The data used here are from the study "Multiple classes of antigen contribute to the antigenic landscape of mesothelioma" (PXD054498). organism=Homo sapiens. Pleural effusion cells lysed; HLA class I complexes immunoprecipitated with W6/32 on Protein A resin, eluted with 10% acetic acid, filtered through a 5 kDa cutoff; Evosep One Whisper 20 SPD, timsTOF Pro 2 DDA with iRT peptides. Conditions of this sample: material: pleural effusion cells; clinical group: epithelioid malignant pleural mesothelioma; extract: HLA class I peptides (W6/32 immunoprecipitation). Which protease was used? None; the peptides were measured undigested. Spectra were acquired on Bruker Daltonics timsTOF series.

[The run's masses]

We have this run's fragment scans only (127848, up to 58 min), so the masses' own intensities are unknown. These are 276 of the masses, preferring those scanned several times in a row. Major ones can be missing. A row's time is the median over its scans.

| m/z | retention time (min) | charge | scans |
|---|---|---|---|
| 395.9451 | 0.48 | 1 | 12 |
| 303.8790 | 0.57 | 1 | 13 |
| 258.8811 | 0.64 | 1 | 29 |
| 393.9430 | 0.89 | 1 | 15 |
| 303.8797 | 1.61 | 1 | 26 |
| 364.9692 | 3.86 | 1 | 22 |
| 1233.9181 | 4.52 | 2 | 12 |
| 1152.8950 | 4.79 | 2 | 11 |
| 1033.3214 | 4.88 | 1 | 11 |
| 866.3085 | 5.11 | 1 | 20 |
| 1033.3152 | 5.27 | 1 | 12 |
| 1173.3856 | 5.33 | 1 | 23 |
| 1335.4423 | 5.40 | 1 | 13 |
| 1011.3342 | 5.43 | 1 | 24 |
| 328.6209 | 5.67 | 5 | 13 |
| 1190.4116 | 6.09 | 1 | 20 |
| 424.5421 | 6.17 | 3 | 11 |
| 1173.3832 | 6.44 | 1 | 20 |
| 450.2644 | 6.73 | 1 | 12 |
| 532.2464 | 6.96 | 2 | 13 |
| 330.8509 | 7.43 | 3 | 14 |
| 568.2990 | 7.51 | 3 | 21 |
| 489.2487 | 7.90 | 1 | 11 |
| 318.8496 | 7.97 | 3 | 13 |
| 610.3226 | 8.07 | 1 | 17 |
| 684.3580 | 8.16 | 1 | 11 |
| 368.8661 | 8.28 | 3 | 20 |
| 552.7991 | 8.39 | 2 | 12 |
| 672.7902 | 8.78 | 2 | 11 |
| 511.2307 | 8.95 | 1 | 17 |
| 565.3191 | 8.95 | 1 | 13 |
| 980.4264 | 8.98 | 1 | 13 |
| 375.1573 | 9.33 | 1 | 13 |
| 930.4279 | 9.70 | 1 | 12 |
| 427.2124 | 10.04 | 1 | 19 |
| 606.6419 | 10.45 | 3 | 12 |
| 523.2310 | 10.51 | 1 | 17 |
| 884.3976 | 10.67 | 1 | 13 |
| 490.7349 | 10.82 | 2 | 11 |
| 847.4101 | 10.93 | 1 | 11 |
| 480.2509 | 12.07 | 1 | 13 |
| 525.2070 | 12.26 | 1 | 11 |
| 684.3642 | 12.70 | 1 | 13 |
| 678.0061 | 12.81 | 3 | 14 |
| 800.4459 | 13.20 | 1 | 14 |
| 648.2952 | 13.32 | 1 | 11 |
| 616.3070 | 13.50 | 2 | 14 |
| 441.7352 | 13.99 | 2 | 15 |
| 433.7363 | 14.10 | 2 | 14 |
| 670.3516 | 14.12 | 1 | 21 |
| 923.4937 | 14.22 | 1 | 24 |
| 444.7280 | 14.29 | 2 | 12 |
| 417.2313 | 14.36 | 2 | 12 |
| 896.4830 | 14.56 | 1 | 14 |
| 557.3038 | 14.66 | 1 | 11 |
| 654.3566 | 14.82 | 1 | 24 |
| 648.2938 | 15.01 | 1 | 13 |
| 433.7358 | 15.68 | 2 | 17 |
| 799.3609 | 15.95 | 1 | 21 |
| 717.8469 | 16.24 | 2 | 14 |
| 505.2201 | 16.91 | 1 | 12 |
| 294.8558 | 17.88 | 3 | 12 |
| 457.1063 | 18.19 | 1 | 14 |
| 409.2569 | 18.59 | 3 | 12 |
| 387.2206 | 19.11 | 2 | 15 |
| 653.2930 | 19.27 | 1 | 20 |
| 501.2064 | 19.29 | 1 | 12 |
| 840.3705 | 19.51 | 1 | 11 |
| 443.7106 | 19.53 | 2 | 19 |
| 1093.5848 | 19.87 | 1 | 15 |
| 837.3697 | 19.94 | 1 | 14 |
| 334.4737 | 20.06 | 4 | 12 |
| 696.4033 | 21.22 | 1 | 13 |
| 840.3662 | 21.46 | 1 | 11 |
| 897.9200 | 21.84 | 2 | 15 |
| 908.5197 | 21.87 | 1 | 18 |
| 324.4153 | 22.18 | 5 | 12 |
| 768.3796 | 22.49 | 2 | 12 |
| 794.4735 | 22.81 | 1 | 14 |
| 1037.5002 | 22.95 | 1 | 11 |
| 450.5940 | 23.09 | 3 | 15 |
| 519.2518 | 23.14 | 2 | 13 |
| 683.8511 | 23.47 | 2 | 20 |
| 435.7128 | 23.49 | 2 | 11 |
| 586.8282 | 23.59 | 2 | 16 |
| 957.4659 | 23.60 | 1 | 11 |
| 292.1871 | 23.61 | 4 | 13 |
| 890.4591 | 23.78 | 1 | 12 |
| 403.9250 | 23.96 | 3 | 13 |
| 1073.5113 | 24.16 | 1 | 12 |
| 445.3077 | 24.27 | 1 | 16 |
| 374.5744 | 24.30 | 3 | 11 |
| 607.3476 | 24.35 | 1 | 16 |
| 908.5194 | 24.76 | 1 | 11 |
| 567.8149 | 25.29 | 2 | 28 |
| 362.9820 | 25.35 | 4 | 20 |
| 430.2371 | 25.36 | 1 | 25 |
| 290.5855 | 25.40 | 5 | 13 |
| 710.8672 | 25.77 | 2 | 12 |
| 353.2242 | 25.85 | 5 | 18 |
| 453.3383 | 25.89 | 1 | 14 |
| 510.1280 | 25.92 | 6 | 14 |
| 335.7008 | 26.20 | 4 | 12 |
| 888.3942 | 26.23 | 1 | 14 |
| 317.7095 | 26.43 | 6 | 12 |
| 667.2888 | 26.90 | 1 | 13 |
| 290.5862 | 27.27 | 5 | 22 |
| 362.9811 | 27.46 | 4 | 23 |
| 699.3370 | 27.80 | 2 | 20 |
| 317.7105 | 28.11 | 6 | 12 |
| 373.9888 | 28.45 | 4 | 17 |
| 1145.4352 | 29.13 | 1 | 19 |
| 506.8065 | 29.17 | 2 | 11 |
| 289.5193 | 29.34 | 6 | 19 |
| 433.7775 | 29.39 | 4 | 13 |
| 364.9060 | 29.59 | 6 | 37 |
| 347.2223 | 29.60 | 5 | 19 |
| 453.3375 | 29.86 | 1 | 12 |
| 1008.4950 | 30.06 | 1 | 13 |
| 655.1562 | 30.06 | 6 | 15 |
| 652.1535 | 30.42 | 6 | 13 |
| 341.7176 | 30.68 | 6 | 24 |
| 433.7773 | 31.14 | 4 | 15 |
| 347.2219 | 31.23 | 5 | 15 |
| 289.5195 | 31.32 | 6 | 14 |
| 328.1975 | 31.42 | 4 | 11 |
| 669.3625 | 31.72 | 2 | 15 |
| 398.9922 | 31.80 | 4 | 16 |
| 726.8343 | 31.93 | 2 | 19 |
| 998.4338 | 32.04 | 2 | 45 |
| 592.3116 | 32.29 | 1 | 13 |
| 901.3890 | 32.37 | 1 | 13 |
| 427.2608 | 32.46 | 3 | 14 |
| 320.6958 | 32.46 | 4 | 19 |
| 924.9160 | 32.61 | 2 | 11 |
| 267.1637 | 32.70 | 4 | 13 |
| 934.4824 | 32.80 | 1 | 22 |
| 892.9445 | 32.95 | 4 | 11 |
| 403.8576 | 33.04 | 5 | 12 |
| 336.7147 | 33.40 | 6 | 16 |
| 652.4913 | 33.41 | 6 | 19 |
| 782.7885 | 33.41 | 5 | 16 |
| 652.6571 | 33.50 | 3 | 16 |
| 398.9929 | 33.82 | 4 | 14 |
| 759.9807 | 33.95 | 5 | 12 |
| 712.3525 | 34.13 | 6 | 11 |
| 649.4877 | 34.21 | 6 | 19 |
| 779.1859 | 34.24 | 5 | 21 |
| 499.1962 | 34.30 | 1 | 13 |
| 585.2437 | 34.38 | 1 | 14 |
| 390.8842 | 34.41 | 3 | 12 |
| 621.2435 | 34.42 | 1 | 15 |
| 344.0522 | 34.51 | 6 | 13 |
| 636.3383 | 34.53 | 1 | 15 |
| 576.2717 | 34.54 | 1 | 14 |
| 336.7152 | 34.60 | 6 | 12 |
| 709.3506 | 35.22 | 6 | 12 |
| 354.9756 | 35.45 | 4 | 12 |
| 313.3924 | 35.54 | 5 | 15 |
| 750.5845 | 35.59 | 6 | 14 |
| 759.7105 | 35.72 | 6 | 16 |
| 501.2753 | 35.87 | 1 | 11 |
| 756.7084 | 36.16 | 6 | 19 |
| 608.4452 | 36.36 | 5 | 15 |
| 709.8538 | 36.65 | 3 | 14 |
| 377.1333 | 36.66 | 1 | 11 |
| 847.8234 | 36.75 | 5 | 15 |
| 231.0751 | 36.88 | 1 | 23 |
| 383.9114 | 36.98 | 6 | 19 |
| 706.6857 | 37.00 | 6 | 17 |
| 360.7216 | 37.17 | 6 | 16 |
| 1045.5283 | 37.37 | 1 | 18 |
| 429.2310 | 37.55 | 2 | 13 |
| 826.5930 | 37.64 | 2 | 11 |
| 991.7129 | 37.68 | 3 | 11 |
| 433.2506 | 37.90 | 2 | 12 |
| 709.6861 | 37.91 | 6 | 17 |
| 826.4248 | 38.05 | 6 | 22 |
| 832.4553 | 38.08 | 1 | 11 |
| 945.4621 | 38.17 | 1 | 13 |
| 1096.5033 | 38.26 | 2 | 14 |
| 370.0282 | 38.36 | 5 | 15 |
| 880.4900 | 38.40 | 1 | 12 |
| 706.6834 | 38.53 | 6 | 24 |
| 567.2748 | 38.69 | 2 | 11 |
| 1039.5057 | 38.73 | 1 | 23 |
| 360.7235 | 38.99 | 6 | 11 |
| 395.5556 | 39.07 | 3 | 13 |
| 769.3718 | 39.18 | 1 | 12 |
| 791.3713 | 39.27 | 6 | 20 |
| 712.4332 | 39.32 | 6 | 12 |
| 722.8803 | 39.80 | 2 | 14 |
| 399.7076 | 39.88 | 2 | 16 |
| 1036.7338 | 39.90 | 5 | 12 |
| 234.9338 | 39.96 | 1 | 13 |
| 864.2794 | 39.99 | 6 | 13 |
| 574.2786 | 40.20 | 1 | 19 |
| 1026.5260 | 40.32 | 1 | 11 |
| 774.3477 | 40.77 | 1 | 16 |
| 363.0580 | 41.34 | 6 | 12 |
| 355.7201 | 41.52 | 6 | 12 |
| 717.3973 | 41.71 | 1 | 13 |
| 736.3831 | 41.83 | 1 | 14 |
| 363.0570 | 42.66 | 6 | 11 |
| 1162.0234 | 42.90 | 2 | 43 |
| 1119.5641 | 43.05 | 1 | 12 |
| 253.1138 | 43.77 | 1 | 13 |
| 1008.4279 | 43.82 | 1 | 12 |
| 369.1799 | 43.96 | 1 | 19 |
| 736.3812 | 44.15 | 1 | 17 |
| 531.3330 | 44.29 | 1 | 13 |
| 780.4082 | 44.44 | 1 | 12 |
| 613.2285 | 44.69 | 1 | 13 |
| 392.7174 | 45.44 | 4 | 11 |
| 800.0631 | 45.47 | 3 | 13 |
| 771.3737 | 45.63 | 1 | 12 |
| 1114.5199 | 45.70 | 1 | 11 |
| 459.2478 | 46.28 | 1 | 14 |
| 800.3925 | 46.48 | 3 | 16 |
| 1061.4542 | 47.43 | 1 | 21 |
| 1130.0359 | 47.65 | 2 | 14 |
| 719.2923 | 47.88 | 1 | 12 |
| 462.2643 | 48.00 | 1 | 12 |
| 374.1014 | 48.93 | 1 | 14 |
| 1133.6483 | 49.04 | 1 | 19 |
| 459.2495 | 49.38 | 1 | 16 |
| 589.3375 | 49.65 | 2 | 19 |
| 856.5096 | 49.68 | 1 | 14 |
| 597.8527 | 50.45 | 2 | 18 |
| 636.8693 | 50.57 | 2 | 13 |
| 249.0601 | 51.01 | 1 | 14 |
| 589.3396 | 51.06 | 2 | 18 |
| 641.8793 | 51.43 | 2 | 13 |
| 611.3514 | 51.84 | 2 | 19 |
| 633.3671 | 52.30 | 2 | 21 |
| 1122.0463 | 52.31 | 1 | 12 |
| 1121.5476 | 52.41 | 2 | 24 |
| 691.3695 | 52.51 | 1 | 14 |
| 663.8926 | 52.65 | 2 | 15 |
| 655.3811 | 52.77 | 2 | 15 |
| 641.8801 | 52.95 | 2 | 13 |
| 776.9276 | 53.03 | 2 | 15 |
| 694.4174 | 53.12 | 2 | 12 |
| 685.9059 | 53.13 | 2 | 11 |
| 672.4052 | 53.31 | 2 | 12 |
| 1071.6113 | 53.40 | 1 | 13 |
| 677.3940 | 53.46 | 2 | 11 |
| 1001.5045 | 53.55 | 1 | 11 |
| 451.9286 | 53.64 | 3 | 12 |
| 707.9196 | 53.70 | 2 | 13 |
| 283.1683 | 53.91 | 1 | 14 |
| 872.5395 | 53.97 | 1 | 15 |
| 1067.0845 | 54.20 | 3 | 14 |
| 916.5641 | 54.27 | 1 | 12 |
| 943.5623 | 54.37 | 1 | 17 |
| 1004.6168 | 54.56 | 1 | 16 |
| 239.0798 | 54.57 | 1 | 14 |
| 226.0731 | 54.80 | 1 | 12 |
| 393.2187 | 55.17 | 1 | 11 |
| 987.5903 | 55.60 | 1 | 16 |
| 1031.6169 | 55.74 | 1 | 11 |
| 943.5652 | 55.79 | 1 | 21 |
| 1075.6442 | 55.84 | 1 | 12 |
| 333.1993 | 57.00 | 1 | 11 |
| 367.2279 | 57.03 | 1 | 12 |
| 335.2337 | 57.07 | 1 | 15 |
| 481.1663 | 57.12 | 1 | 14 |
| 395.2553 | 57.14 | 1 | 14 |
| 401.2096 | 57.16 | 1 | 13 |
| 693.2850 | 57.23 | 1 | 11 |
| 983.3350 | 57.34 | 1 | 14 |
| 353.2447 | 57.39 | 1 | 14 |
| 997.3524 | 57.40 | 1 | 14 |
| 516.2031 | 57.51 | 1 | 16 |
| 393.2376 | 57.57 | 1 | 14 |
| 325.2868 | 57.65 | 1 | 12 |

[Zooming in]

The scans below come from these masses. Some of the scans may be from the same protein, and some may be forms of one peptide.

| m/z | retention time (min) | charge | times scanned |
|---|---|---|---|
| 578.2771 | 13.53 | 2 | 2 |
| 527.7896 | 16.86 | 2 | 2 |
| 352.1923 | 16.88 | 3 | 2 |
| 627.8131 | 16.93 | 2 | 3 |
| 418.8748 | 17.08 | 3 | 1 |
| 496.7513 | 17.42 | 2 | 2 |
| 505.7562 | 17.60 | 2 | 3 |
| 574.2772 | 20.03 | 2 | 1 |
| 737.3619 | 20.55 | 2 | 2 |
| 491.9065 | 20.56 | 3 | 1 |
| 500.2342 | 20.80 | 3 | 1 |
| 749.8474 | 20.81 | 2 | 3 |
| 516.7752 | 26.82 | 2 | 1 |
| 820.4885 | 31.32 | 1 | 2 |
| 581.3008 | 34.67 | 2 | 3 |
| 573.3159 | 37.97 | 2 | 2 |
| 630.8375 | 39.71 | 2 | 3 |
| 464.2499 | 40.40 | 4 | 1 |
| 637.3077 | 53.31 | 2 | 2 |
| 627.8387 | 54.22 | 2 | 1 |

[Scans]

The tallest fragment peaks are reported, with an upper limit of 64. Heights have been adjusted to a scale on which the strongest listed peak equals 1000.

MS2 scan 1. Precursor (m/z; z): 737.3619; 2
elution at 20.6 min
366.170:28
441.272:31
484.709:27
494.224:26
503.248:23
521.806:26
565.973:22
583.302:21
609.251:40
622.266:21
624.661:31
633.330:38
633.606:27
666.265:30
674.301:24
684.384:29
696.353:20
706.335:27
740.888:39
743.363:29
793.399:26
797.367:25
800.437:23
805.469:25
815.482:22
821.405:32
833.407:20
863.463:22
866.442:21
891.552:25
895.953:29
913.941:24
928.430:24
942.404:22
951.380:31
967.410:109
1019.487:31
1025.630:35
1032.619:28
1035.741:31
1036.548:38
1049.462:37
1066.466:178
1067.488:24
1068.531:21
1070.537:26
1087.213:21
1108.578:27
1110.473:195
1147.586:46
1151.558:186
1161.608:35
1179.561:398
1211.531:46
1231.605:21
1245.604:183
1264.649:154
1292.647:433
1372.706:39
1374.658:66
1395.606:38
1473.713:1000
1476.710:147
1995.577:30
Likeliest peptide: VEHQDDDKVLIY
Estimated probability: 0.99
Ions assigned: precursor at 1473.713 | b11 at 1292.647 | b10 at 1179.561 | a10 at 1151.558 | y10 at 1245.604 | b9 at 1066.466 | a11 at 1264.649 | b8 at 967.410 | y11 at 1374.658 | b5 at 609.251 | b9-NH3 at 1049.462 | b3 at 366.170 | y9 at 1108.578 | b4 at 494.224

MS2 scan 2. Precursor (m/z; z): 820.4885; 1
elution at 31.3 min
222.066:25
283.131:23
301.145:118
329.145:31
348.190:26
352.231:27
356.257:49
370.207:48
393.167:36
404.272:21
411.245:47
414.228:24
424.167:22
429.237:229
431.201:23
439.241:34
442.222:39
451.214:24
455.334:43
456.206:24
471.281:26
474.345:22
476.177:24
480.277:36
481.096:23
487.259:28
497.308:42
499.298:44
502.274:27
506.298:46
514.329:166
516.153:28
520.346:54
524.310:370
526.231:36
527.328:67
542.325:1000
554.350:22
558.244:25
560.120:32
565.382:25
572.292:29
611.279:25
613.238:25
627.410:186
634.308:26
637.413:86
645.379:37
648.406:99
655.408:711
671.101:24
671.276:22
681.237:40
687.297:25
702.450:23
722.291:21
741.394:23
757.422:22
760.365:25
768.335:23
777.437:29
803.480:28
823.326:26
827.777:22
Likeliest peptide: TAGAKLLF
Estimated probability: 0.99
Ions assigned: b6 at 542.325 | b7 at 655.408 | b6-H2O at 524.310 | b5 at 429.237 | a7 at 627.410 | a6 at 514.329 | b4 at 301.145 | y6 at 648.406 | b7-H2O at 637.413 | y4 at 520.346 | b4-H2O at 283.131

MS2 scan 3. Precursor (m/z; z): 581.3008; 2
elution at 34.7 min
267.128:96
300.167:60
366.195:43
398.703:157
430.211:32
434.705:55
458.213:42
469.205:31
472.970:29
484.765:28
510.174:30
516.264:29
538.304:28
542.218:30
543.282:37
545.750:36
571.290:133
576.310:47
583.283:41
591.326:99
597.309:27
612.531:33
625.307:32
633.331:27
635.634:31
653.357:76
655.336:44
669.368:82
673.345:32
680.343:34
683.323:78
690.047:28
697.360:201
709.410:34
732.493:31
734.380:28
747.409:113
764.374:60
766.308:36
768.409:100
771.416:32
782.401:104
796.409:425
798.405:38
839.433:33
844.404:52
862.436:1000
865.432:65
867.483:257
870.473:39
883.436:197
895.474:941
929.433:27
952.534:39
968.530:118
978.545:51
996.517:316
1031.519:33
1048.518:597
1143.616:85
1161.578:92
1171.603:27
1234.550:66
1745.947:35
Likeliest peptide: IWDRPQVTF
Estimated probability: 0.99
Ions assigned: y7 at 862.436 | b7 at 895.474 | y8 at 1048.518 | b6 at 796.409 | b8 at 996.517 | a7 at 867.483 | b6²⁺ at 398.703 | b4 at 571.290 | a8 at 968.530 | y6 at 747.409 | a6 at 768.409 | y5 at 591.326 | y2 at 267.128 | b2 at 300.167 | y7-H2O at 844.404 | y3 at 366.195 | internal WDR at 458.213 | y8-NH3 at 1031.519 | y8-NH3²⁺ at 516.264

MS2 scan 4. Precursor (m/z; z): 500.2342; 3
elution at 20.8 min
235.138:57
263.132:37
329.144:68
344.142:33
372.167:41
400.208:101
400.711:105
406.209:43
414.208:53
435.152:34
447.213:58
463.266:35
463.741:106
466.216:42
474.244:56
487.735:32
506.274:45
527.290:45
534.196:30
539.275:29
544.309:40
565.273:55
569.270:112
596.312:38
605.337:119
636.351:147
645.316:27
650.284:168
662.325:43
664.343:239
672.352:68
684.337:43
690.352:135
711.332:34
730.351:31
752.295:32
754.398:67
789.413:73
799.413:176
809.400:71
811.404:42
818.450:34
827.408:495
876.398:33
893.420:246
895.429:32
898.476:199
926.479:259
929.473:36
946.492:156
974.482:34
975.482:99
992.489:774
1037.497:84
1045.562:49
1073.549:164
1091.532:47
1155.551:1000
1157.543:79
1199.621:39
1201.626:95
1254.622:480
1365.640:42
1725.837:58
Likeliest peptide: DEVYVSRPSHFY
Estimated probability: 0.99
Ions assigned: y9 at 1155.551 | y8 at 992.489 | y10 at 1254.622 | y7 at 893.420 | y5 at 650.284 | y9-H2O²⁺ at 569.270 | y2 at 329.144 | y7²⁺ at 447.213 | internal YVSR at 506.274 | y11-H2O at 1365.640 | internal SHF at 372.167 | y8-H2O at 974.482 | b3 at 344.142 | y7-NH3 at 876.398 | y8-H2O²⁺ at 487.735

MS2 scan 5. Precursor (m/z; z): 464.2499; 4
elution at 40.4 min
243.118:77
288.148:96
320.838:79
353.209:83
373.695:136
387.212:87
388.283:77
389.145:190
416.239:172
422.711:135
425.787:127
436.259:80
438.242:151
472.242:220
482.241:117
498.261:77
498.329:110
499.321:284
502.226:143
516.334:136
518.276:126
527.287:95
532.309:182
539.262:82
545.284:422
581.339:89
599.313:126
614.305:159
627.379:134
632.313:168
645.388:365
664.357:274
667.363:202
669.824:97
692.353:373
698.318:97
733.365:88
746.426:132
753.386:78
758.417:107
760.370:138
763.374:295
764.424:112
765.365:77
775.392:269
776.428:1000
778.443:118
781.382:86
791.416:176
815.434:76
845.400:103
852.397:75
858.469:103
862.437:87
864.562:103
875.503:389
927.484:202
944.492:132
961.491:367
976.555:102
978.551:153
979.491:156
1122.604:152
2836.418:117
Likeliest peptide: RMKEFVSTVMEQLKK
Estimated probability: 0.99
Ions assigned: y6 at 776.428 | b4 at 545.284 | y7 at 875.503 | b5 at 692.353 | b8-H2O at 961.491 | y5 at 645.388 | y4-NH3 at 499.321 | a5 at 664.357 | y13-NH3²⁺ at 775.392 | precursor²⁺ at 927.484 | internal MEQ at 389.145 | b6 at 791.416 | b3 at 416.239 | b8 at 979.491 | y7²⁺ at 438.242 | internal MEQL at 502.226 | y4 at 516.334 | y5-H2O at 627.379 | y4-H2O at 498.329 | y6-H2O at 758.417 | y7-NH3 at 858.469 | y8 at 976.555 | b11²⁺ at 669.824 | b2 at 288.148 | b6-H2O²⁺ at 387.212 | b13-H2O²⁺ at 781.382 | y3 at 388.283

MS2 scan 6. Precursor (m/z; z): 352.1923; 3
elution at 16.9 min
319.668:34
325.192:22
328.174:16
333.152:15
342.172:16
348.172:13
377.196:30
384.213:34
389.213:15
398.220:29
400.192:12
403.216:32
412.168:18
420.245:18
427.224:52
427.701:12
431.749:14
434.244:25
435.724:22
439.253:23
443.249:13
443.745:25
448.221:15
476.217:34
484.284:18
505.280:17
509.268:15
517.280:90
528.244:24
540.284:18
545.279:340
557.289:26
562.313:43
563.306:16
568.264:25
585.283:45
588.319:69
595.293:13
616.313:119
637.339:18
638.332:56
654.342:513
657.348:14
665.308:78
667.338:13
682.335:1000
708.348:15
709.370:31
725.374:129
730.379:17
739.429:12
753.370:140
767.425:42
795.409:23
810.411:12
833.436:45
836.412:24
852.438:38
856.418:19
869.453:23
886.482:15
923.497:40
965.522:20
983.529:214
Likeliest peptide: APRYQHIGL
Estimated probability: 0.98
Ions assigned: y8 at 983.529 | b6 at 753.370 | a6 at 725.374 | b5 at 616.313 | a5 at 588.319 | b8 at 923.497 | b6²⁺ at 377.196 | y7²⁺ at 443.745 | y4 at 439.253 | y7-NH3 at 869.453 | b3 at 325.192 | y6 at 730.379 | y7 at 886.482

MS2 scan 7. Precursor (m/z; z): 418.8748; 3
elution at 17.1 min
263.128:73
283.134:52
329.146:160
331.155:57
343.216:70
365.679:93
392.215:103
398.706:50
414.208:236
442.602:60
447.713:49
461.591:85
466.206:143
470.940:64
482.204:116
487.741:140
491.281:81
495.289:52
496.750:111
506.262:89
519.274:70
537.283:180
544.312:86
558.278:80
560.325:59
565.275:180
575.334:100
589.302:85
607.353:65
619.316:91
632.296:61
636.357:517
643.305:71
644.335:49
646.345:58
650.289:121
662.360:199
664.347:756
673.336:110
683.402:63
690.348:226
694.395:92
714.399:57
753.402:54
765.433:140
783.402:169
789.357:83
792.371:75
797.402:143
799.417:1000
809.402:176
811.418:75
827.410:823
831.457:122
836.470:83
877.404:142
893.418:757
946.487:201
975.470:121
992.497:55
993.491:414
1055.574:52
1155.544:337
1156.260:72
Against scan 4, this peptide measures about 244.08 Da lighter. Recurring here: scan 4's y2, y5, y7, y8 and y9.
Likeliest peptide: VYVSRPSHFY
Estimated probability: 0.99
Ions assigned: y7 at 893.418 | y9 at 1155.544 | b9²⁺ at 537.283 | y2 at 329.146 | y3 at 466.206 | y8-H2O²⁺ at 487.741 | y8-NH3 at 975.470 | y5 at 650.289 | y8²⁺ at 496.750 | internal YVSR at 506.262 | y6-NH3 at 789.357 | y5-H2O at 632.296 | y8 at 992.497

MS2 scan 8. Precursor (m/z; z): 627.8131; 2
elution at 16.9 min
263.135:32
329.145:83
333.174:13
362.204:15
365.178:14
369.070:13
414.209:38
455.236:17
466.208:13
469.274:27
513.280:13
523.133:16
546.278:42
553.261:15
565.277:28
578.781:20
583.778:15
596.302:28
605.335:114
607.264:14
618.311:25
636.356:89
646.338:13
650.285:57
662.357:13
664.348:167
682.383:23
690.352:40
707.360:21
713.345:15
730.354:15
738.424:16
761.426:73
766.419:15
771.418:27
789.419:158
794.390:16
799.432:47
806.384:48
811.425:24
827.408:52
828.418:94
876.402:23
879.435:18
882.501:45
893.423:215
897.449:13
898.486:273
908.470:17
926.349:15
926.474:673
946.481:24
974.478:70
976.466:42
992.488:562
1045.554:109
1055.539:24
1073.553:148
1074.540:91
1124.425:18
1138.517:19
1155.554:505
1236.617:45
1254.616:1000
The same neutral mass as scan 7, at another charge and at about the same time. The peaks in common include scan 7's y2, y3, y5, y7, y8 and y9.
Likeliest peptide: VYVSRPSHFY
Estimated probability: 0.99
Ions assigned: precursor at 1254.616 | b8 at 926.474 | y8 at 992.488 | y9 at 1155.554 | a8 at 898.486 | y7 at 893.423 | b7 at 789.419 | b9 at 1073.553 | b5 at 605.335 | a9 at 1045.554 | b9 iso1 at 1074.540 | y2 at 329.145 | a7 at 761.426 | y8-H2O at 974.478 | y5 at 650.285 | y6 at 806.384 | b2 at 263.135 | b7-H2O at 771.418 | b9-H2O at 1055.539 | y7-NH3 at 876.402 | y9-NH3 at 1138.517 | b8-H2O at 908.470 | b8-NH3²⁺ at 455.236 | b3 at 362.204 | y3 at 466.208

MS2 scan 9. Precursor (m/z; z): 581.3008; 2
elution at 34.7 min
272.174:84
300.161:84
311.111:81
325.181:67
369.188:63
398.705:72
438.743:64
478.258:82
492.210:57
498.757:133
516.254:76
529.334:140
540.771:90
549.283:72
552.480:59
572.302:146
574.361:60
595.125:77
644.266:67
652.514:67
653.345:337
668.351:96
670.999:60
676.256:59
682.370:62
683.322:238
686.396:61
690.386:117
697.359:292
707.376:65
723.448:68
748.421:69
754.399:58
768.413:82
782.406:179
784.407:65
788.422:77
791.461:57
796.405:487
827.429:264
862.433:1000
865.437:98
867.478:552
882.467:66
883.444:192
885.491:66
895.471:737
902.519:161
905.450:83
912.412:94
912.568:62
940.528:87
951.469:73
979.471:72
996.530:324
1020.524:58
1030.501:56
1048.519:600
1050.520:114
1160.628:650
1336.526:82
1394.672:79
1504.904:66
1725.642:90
The same precursor as scan 3 and at about the same time. Shared peaks include scan 3's b2, b6, b6²⁺, b7, b8, y7 and y8.
Likeliest peptide: IWDRPQVTF
Estimated probability: 0.99
Ions assigned: y7 at 862.433 | b7 at 895.471 | y8 at 1048.519 | a7 at 867.478 | b6 at 796.405 | b8 at 996.530 | precursor-H2O²⁺ at 572.302 | b8²⁺ at 498.757 | b5 at 668.351 | b2 at 300.161 | a2 at 272.174 | a6 at 768.413 | y8-NH3²⁺ at 516.254 | b8-NH3 at 979.471 | b6²⁺ at 398.705 | internal PQV at 325.181 | internal DRP at 369.188 | y8-H2O at 1030.501

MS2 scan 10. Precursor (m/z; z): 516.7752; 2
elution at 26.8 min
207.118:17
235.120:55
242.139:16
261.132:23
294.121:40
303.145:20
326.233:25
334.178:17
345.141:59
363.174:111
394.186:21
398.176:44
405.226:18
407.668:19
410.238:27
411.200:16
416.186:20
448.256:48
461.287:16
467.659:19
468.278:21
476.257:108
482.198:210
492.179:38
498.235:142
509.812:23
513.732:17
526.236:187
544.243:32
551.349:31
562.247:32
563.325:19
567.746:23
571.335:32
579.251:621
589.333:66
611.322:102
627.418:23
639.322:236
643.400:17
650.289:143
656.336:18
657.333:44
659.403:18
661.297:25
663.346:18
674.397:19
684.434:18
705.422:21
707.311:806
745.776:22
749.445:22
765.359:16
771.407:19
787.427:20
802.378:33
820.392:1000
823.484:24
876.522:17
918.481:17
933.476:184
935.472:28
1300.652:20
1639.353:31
Likeliest peptide: VLIGAPHYY
Estimated probability: 0.99
Ions assigned: y7 at 820.392 | y6 at 707.311 | y4 at 579.251 | y3 at 482.198 | y8 at 933.476 | y5 at 650.289 | internal GAPH at 363.174 | y2 at 345.141 | internal PH at 235.120 | internal PHY at 398.176 | b6 at 551.349 | internal PH-CO at 207.118

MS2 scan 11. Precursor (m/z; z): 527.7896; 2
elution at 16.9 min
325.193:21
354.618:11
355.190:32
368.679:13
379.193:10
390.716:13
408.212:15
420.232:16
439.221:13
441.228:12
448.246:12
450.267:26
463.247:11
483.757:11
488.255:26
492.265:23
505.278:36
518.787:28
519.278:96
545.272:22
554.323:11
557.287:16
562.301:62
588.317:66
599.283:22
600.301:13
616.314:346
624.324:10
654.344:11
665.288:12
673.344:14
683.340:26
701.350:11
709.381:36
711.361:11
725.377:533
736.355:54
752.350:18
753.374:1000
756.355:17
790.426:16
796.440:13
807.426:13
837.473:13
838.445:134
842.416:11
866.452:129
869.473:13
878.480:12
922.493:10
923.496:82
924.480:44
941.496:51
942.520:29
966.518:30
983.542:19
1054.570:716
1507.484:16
Same neutral mass as scan 6, at another charge and at about the same time. Shared peaks include scan 6's b3, b5, b6, b8 and y8.
Likeliest peptide: APRYQHIGL
Estimated probability: 0.99
Ions assigned: b6 at 753.374 | precursor at 1054.570 | a6 at 725.377 | b5 at 616.314 | b7 at 866.452 | precursor-NH3²⁺ at 519.278 | b8 at 923.496 | a5 at 588.317 | b6-NH3 at 736.355 | y8-NH3 at 966.518 | precursor-H2O²⁺ at 518.787 | b4 at 488.255 | y8²⁺ at 492.265 | internal PRYQ at 545.272 | b5-NH3 at 599.283 | b3 at 325.193 | y8 at 983.542 | y7-NH3 at 869.473 | b6-NH3²⁺ at 368.679 | y8-NH3²⁺ at 483.757

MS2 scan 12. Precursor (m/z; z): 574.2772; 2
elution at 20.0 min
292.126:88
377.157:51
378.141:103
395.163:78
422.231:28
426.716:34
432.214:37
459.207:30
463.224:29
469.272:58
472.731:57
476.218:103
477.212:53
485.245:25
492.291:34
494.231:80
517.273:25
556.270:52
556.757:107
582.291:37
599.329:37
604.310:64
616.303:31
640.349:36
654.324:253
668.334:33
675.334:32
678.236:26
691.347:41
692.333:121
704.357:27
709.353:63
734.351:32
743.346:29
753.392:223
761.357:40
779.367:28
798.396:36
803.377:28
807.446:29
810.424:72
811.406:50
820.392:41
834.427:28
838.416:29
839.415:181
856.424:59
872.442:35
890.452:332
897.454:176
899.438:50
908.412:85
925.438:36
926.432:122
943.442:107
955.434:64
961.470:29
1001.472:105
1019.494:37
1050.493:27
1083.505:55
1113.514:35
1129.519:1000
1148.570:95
Likeliest peptide: QEHVKSFSW
Estimated probability: 0.99
Ions assigned: y7 at 890.452 | y5 at 654.324 | y6 at 753.392 | b7-NH3 at 839.415 | b8-NH3 at 926.432 | b6-NH3 at 692.333 | b8 at 943.442 | y8-H2O at 1001.472 | b3-NH3 at 378.141 | b4-H2O at 476.218 | y2 at 292.126 | b4 at 494.231 | b3 at 395.163 | b5-H2O at 604.310 | b6 at 709.353 | b7 at 856.424 | b4-NH3 at 477.212 | b3-H2O at 377.157 | b6-H2O at 691.347 | y8 at 1019.494 | b8-H2O at 925.438 | y7-H2O at 872.442 | b7-H2O at 838.416 | b8-H2O²⁺ at 463.224

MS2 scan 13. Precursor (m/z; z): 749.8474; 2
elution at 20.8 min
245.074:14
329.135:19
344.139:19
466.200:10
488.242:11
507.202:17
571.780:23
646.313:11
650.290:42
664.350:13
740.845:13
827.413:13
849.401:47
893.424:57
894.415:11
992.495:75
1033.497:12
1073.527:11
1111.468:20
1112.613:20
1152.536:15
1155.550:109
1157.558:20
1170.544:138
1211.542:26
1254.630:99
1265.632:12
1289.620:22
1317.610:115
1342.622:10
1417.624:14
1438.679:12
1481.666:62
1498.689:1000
Same neutral mass as scan 4, at another charge and at about the same time. The peaks in common include scan 4's b3, y5, y7, y8, y9 and y10.
Likeliest peptide: DEVYVSRPSHFY
Estimated probability: 0.99
Ions assigned: precursor at 1498.689 | b10 at 1170.544 | b11 at 1317.610 | y9 at 1155.550 | y10 at 1254.630 | y8 at 992.495 | y7 at 893.424 | b7 at 849.401 | y5 at 650.290 | a11 at 1289.620 | b3 at 344.139 | b4 at 507.202 | b10-H2O at 1152.536 | b2 at 245.074 | precursor-H2O²⁺ at 740.845 | b9 at 1033.497 | y7 iso1 at 894.415 | y8-NH3²⁺ at 488.242 | y3 at 466.200

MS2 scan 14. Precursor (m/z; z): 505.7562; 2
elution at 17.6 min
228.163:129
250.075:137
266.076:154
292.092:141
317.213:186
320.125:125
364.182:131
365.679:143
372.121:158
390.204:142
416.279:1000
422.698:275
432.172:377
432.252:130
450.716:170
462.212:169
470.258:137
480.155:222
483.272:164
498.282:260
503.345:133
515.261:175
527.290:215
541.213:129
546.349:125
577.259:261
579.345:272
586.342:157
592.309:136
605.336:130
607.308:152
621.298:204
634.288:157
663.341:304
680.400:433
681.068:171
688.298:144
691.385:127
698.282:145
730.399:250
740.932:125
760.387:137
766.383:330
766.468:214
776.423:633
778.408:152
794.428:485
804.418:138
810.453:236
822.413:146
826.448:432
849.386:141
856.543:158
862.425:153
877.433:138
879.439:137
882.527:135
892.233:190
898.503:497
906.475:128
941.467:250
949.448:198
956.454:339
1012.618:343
Likeliest peptide: SENTYVKGL
Estimated probability: 0.99
Ions assigned: y4 at 416.279 | y7-H2O at 776.423 | y7 at 794.428 | y6 at 680.400 | b4 at 432.172 | y5 at 579.345 | y3 at 317.213 | b8-NH3 at 862.425 | b7 at 822.413 | b7-H2O at 804.418 | b8 at 879.439 | internal TYV at 364.182 | y8-NH3 at 906.475

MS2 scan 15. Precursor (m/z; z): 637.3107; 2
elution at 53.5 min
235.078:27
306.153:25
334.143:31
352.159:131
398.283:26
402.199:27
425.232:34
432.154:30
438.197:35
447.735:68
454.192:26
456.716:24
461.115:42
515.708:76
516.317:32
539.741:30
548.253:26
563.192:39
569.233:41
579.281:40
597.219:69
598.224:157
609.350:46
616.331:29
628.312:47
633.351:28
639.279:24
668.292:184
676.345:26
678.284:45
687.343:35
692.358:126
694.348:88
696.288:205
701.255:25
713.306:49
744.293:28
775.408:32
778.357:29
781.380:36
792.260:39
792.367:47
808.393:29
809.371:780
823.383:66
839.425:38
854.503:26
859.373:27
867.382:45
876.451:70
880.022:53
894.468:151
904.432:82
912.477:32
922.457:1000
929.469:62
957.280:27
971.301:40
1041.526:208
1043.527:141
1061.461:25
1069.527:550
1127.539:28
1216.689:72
Likeliest peptide: TENDHVLLFW
Estimated probability: 0.99
Ions assigned: b8 at 922.457 | b7 at 809.371 | b9 at 1069.527 | a9 at 1041.526 | b6 at 696.288 | a6 at 668.292 | a8 at 894.468 | y8 at 1043.527 | y2 at 352.159 | b8-H2O at 904.432 | b5 at 597.219 | y7 at 929.469 | precursor-H2O²⁺ at 628.312 | b7-NH3 at 792.367 | b6-H2O at 678.284 | a5 at 569.233 | a7 at 781.380

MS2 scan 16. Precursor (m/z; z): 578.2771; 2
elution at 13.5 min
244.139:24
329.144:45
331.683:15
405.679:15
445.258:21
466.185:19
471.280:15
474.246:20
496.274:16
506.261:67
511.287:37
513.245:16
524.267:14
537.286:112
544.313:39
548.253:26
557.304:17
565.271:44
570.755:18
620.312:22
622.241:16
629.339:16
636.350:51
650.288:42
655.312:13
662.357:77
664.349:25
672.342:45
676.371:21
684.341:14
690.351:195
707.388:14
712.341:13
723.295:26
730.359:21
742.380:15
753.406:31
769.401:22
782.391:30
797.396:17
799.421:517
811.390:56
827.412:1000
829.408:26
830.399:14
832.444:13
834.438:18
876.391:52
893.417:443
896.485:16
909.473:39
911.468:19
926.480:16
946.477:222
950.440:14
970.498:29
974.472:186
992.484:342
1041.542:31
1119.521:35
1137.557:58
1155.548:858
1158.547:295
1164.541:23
Against scan 7, the neutral mass is about 99.06 Da lighter. The peaks in common include scan 7's y2, y5, y7 and y8.
Likeliest peptide: YVSRPSHFY
Estimated probability: 0.99
Ions assigned: b7 at 827.412 | precursor at 1155.548 | a7 at 799.421 | y7 at 893.417 | y8 at 992.484 | a8 at 946.477 | b6 at 690.351 | b8 at 974.472 | a6 at 662.357 | b4 at 506.261 | y7-NH3 at 876.391 | y2 at 329.144 | b6-H2O at 672.342 | y5 at 650.288 | internal SR at 244.139

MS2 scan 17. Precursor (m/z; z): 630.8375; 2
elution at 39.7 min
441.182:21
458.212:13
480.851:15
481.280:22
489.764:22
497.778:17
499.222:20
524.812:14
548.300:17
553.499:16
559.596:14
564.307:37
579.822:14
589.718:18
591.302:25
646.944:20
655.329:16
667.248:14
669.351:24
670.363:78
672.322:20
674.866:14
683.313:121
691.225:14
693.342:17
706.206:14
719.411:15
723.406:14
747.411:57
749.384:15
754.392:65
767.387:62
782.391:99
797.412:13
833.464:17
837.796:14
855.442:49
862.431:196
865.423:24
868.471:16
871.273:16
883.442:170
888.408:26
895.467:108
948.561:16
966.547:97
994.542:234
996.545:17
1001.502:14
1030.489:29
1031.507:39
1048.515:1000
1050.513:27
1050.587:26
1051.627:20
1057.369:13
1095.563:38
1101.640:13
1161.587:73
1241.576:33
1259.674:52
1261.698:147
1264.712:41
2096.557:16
Against scan 3, this peptide measures about 99.07 Da heavier. Shared peaks include scan 3's y6, y7 and y8. Moved by the same mass: that scan's b4 to 670.363 (b5 here), b6 to 895.467 (b7 here), b7 to 994.542 (b8 here).
Likeliest peptide: VIWDRPQVTF
Estimated probability: 0.99
Ions assigned: y8 at 1048.515 | b8 at 994.542 | y7 at 862.431 | b7 at 895.467 | a8 at 966.547 | b5 at 670.363 | y9 at 1161.587 | b6 at 767.387 | y6 at 747.411 | y8-NH3 at 1031.507 | b9 at 1095.563 | y8-H2O at 1030.489 | y5 at 591.302 | internal RPQV at 481.280 | b8²⁺ at 497.778 | b9²⁺ at 548.300 | b6-H2O at 749.384 | internal WDR at 458.212

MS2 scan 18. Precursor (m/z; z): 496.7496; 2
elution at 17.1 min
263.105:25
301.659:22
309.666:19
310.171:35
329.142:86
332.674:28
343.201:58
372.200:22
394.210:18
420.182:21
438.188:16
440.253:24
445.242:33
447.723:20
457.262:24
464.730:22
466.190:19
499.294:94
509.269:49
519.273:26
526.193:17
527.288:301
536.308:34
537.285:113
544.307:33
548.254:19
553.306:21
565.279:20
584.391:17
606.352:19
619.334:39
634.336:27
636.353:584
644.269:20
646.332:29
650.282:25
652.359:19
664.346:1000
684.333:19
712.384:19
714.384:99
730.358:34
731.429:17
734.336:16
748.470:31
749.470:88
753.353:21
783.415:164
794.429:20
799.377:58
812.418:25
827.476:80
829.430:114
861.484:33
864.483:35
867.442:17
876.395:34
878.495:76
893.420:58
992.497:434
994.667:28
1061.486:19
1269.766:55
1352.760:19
Against scan 16, this peptide measures about 163.06 Da lighter. Recurring here: scan 16's y2, y5 and y7. Moved by the same mass: that scan's b4 to 343.201 (b3 here), b6 to 527.288 (b5 here), b7 to 664.346 (b6 here).
Likeliest peptide: VSRPSHFY
Estimated probability: 0.99
Ions assigned: b6 at 664.346 | a6 at 636.353 | b5 at 527.288 | a5 at 499.294 | y2 at 329.142 | b3 at 343.201 | y7 at 893.420 | b5-H2O at 509.269 | y7-NH3 at 876.395 | b6-H2O at 646.332 | b6²⁺ at 332.674 | y5 at 650.282 | b4 at 440.253 | y3 at 466.190

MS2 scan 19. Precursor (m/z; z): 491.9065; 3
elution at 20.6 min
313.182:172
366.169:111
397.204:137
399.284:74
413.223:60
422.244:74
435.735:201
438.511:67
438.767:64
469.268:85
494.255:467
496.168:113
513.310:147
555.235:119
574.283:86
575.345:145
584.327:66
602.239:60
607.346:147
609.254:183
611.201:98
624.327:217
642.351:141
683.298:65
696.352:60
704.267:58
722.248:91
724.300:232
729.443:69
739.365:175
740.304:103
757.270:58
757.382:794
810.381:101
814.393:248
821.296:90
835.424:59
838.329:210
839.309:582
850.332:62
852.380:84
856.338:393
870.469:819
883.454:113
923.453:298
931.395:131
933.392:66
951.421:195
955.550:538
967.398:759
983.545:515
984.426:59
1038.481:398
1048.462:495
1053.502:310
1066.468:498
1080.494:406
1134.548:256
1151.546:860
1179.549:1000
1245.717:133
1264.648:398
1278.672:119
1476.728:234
The same neutral mass as scan 1, in a different charge state and at about the same time. Recurring here: scan 1's b3, b5, b8, b9 and b10.
Likeliest peptide: VEHQDDDKVLIY
Estimated probability: 0.99
Ions assigned: b10 at 1179.549 | a10 at 1151.546 | b8 at 967.398 | b7 at 839.309 | b9 at 1066.468 | b9-H2O at 1048.462 | a9 at 1038.481 | b5 at 609.254 | internal HQDD at 496.168 | b3 at 366.169 | b7-H2O at 821.296

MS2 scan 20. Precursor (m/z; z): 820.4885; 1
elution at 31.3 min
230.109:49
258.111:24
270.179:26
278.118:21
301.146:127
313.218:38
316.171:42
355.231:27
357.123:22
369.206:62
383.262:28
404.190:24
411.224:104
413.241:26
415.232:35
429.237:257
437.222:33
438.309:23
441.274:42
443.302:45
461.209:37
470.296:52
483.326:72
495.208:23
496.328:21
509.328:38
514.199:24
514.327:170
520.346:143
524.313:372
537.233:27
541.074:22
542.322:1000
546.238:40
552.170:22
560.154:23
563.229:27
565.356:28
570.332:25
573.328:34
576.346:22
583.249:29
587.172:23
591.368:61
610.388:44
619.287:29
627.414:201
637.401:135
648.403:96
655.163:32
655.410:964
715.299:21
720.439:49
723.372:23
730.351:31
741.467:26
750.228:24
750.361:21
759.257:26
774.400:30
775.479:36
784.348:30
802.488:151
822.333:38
Same precursor as scan 2 and at about the same time. Recurring here: scan 2's b4, b5, b6, b7, y4 and y6.
Likeliest peptide: TAGAKLLF
Estimated probability: 0.99
Ions assigned: b6 at 542.322 | b7 at 655.410 | b6-H2O at 524.313 | b5 at 429.237 | a7 at 627.414 | a6 at 514.327 | precursor-H2O at 802.488 | y4 at 520.346 | b7-H2O at 637.401 | b4 at 301.146 | b5-H2O at 411.224 | y6 at 648.403 | y5 at 591.368 | b3 at 230.109 | internal AKL at 313.218

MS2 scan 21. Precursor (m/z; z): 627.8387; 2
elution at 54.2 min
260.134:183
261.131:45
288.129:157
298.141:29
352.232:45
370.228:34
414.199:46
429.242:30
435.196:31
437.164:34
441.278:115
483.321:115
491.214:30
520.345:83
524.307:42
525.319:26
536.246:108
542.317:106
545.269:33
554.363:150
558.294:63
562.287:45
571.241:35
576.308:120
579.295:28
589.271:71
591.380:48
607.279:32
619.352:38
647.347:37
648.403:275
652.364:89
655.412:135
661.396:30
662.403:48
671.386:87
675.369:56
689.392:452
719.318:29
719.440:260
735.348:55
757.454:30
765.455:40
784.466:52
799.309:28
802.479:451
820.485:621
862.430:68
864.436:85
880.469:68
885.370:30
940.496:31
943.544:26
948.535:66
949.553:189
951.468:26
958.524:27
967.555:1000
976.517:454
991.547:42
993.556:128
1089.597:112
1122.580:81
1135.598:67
Relative to scan 2, this peptide measures about 434.18 Da heavier. Recurring here: that scan's y4 and y6. Moved by the same mass: that scan's b6 to 976.517 (b9 here), b7 to 1089.597 (b10 here).
Likeliest peptide: TWFTAGAKLLF
Estimated probability: 0.99
Ions assigned: y9 at 967.555 | y8 at 820.485 | b9 at 976.517 | y8-H2O at 802.479 | y6 at 648.403 | y7 at 719.440 | y9-H2O at 949.553 | a2 at 260.134 | b2 at 288.129 | b10 at 1089.597 | b4 at 536.246 | y4 at 520.345 | b5-H2O at 589.271 | a9 at 948.535 | b7 at 735.348 | y5 at 591.380 | b5 at 607.279 | b3 at 435.196 | a5 at 579.295

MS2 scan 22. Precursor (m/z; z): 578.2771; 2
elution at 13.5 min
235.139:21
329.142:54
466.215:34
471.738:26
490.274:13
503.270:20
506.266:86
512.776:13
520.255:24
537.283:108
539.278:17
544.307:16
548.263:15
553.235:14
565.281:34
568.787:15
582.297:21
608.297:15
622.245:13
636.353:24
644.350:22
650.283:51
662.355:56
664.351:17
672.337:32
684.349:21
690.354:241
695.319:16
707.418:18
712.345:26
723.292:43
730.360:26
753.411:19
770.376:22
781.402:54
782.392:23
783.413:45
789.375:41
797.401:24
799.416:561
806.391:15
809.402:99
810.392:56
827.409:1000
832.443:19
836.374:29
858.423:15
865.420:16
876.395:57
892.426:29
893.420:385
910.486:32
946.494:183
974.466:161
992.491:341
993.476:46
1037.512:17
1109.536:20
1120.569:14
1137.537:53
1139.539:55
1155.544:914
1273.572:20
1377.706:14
Same precursor as scan 16 and at about the same time. The peaks in common include scan 16's b4, b6, b7, b8, y2, y5, y7 and y8.
Likeliest peptide: YVSRPSHFY
Estimated probability: 0.99
Ions assigned: b7 at 827.409 | precursor at 1155.544 | a7 at 799.416 | y7 at 893.420 | y8 at 992.491 | b6 at 690.354 | a8 at 946.494 | b8 at 974.466 | b7-H2O at 809.402 | b4 at 506.266 | y7-NH3 at 876.395 | a6 at 662.355 | b7-NH3 at 810.392 | y2 at 329.142 | y5 at 650.283 | y6-NH3 at 789.375 | y3 at 466.215 | b6-H2O at 672.337 | a2 at 235.139 | y6 at 806.391 | y4 at 553.235

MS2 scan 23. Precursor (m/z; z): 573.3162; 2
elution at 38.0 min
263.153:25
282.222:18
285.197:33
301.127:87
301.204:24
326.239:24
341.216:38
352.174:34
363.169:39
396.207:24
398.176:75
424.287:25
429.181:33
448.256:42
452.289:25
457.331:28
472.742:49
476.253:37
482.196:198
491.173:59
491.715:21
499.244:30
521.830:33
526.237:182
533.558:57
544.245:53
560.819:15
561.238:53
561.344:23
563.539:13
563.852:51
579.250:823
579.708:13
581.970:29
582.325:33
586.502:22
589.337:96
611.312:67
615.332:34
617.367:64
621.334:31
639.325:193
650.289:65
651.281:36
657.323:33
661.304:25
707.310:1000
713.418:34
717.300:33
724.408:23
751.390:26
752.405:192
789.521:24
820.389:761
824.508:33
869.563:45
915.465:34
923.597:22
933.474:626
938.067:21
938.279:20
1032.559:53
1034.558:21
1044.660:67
Relative to scan 10, the neutral mass is about 113.08 Da heavier. Recurring here: that scan's y3, y4, y5, y6, y7 and y8.
Likeliest peptide: LVLIGAPHYY
Estimated probability: 0.99
Ions assigned: y6 at 707.310 | y4 at 579.250 | y7 at 820.389 | y8 at 933.474 | y3 at 482.196 | internal HY at 301.127 | internal PHY at 398.176 | y5 at 650.289 | y4-H2O at 561.238 | y9 at 1032.559 | internal GAPH at 363.169 | y5 iso1 at 651.281 | b3 at 326.239

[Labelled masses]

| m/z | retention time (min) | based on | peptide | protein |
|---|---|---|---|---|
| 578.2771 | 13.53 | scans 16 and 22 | YVSRPSHFY | STAT2 |
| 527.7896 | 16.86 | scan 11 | APRYQHIGL | ITGAM |
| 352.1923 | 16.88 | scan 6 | APRYQHIGL | ITGAM |
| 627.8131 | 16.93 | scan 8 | VYVSRPSHFY | STAT2 |
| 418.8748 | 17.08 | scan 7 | VYVSRPSHFY | STAT2 |
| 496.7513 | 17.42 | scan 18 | VSRPSHFY | STAT2 |
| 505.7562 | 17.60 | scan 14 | SENTYVKGL | ITGAM |
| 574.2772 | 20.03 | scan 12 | QEHVKSFSW | SORL1 |
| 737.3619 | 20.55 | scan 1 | VEHQDDDKVLIY | STAT2 |
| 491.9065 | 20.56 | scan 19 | VEHQDDDKVLIY | STAT2 |
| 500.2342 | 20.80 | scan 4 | DEVYVSRPSHFY | STAT2 |
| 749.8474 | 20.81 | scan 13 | DEVYVSRPSHFY | STAT2 |
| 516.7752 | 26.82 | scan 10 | VLIGAPHYY | ITGAM (or a close relative) |
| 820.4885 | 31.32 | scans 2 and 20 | TAGAKLLF | STAT2 |
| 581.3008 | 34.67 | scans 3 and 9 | IWDRPQVTF | ITGAM |
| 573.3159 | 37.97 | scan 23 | LVLIGAPHYY | ITGAM (or a close relative) |
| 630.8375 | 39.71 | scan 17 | VIWDRPQVTF | ITGAM |
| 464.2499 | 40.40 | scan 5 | RMKEFVSTVMEQLKK | ITGAM |
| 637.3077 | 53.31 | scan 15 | TENDHVLLFW | SORL1 |
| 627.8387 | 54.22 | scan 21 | TWFTAGAKLLF | STAT2 |

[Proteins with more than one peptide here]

- Scans 1, 2, 4, 7, 8, 13, 16, 18, 19, 20, 21 and 22: 7 peptides of Signal transducer and activator of transcription 2 (STAT2, P52630). These scans cover residues 260-270, 615-626 and 830-841 of its 851 residues.
- Scans 3, 5, 6, 9, 10, 11, 14, 17 and 23: 7 peptides of Integrin alpha-M (ITGAM, P11215). These scans cover residues 114-122, 168-182, 423-431, 474-483 and 981-990 of its 1152 residues. 2 of the peptides could also come from a close relative.
- Scans 12 and 15: 2 peptides of Sortilin-related receptor (SORL1, Q92673). These scans cover residues 245-253 and 2034-2043 of its 2214 residues.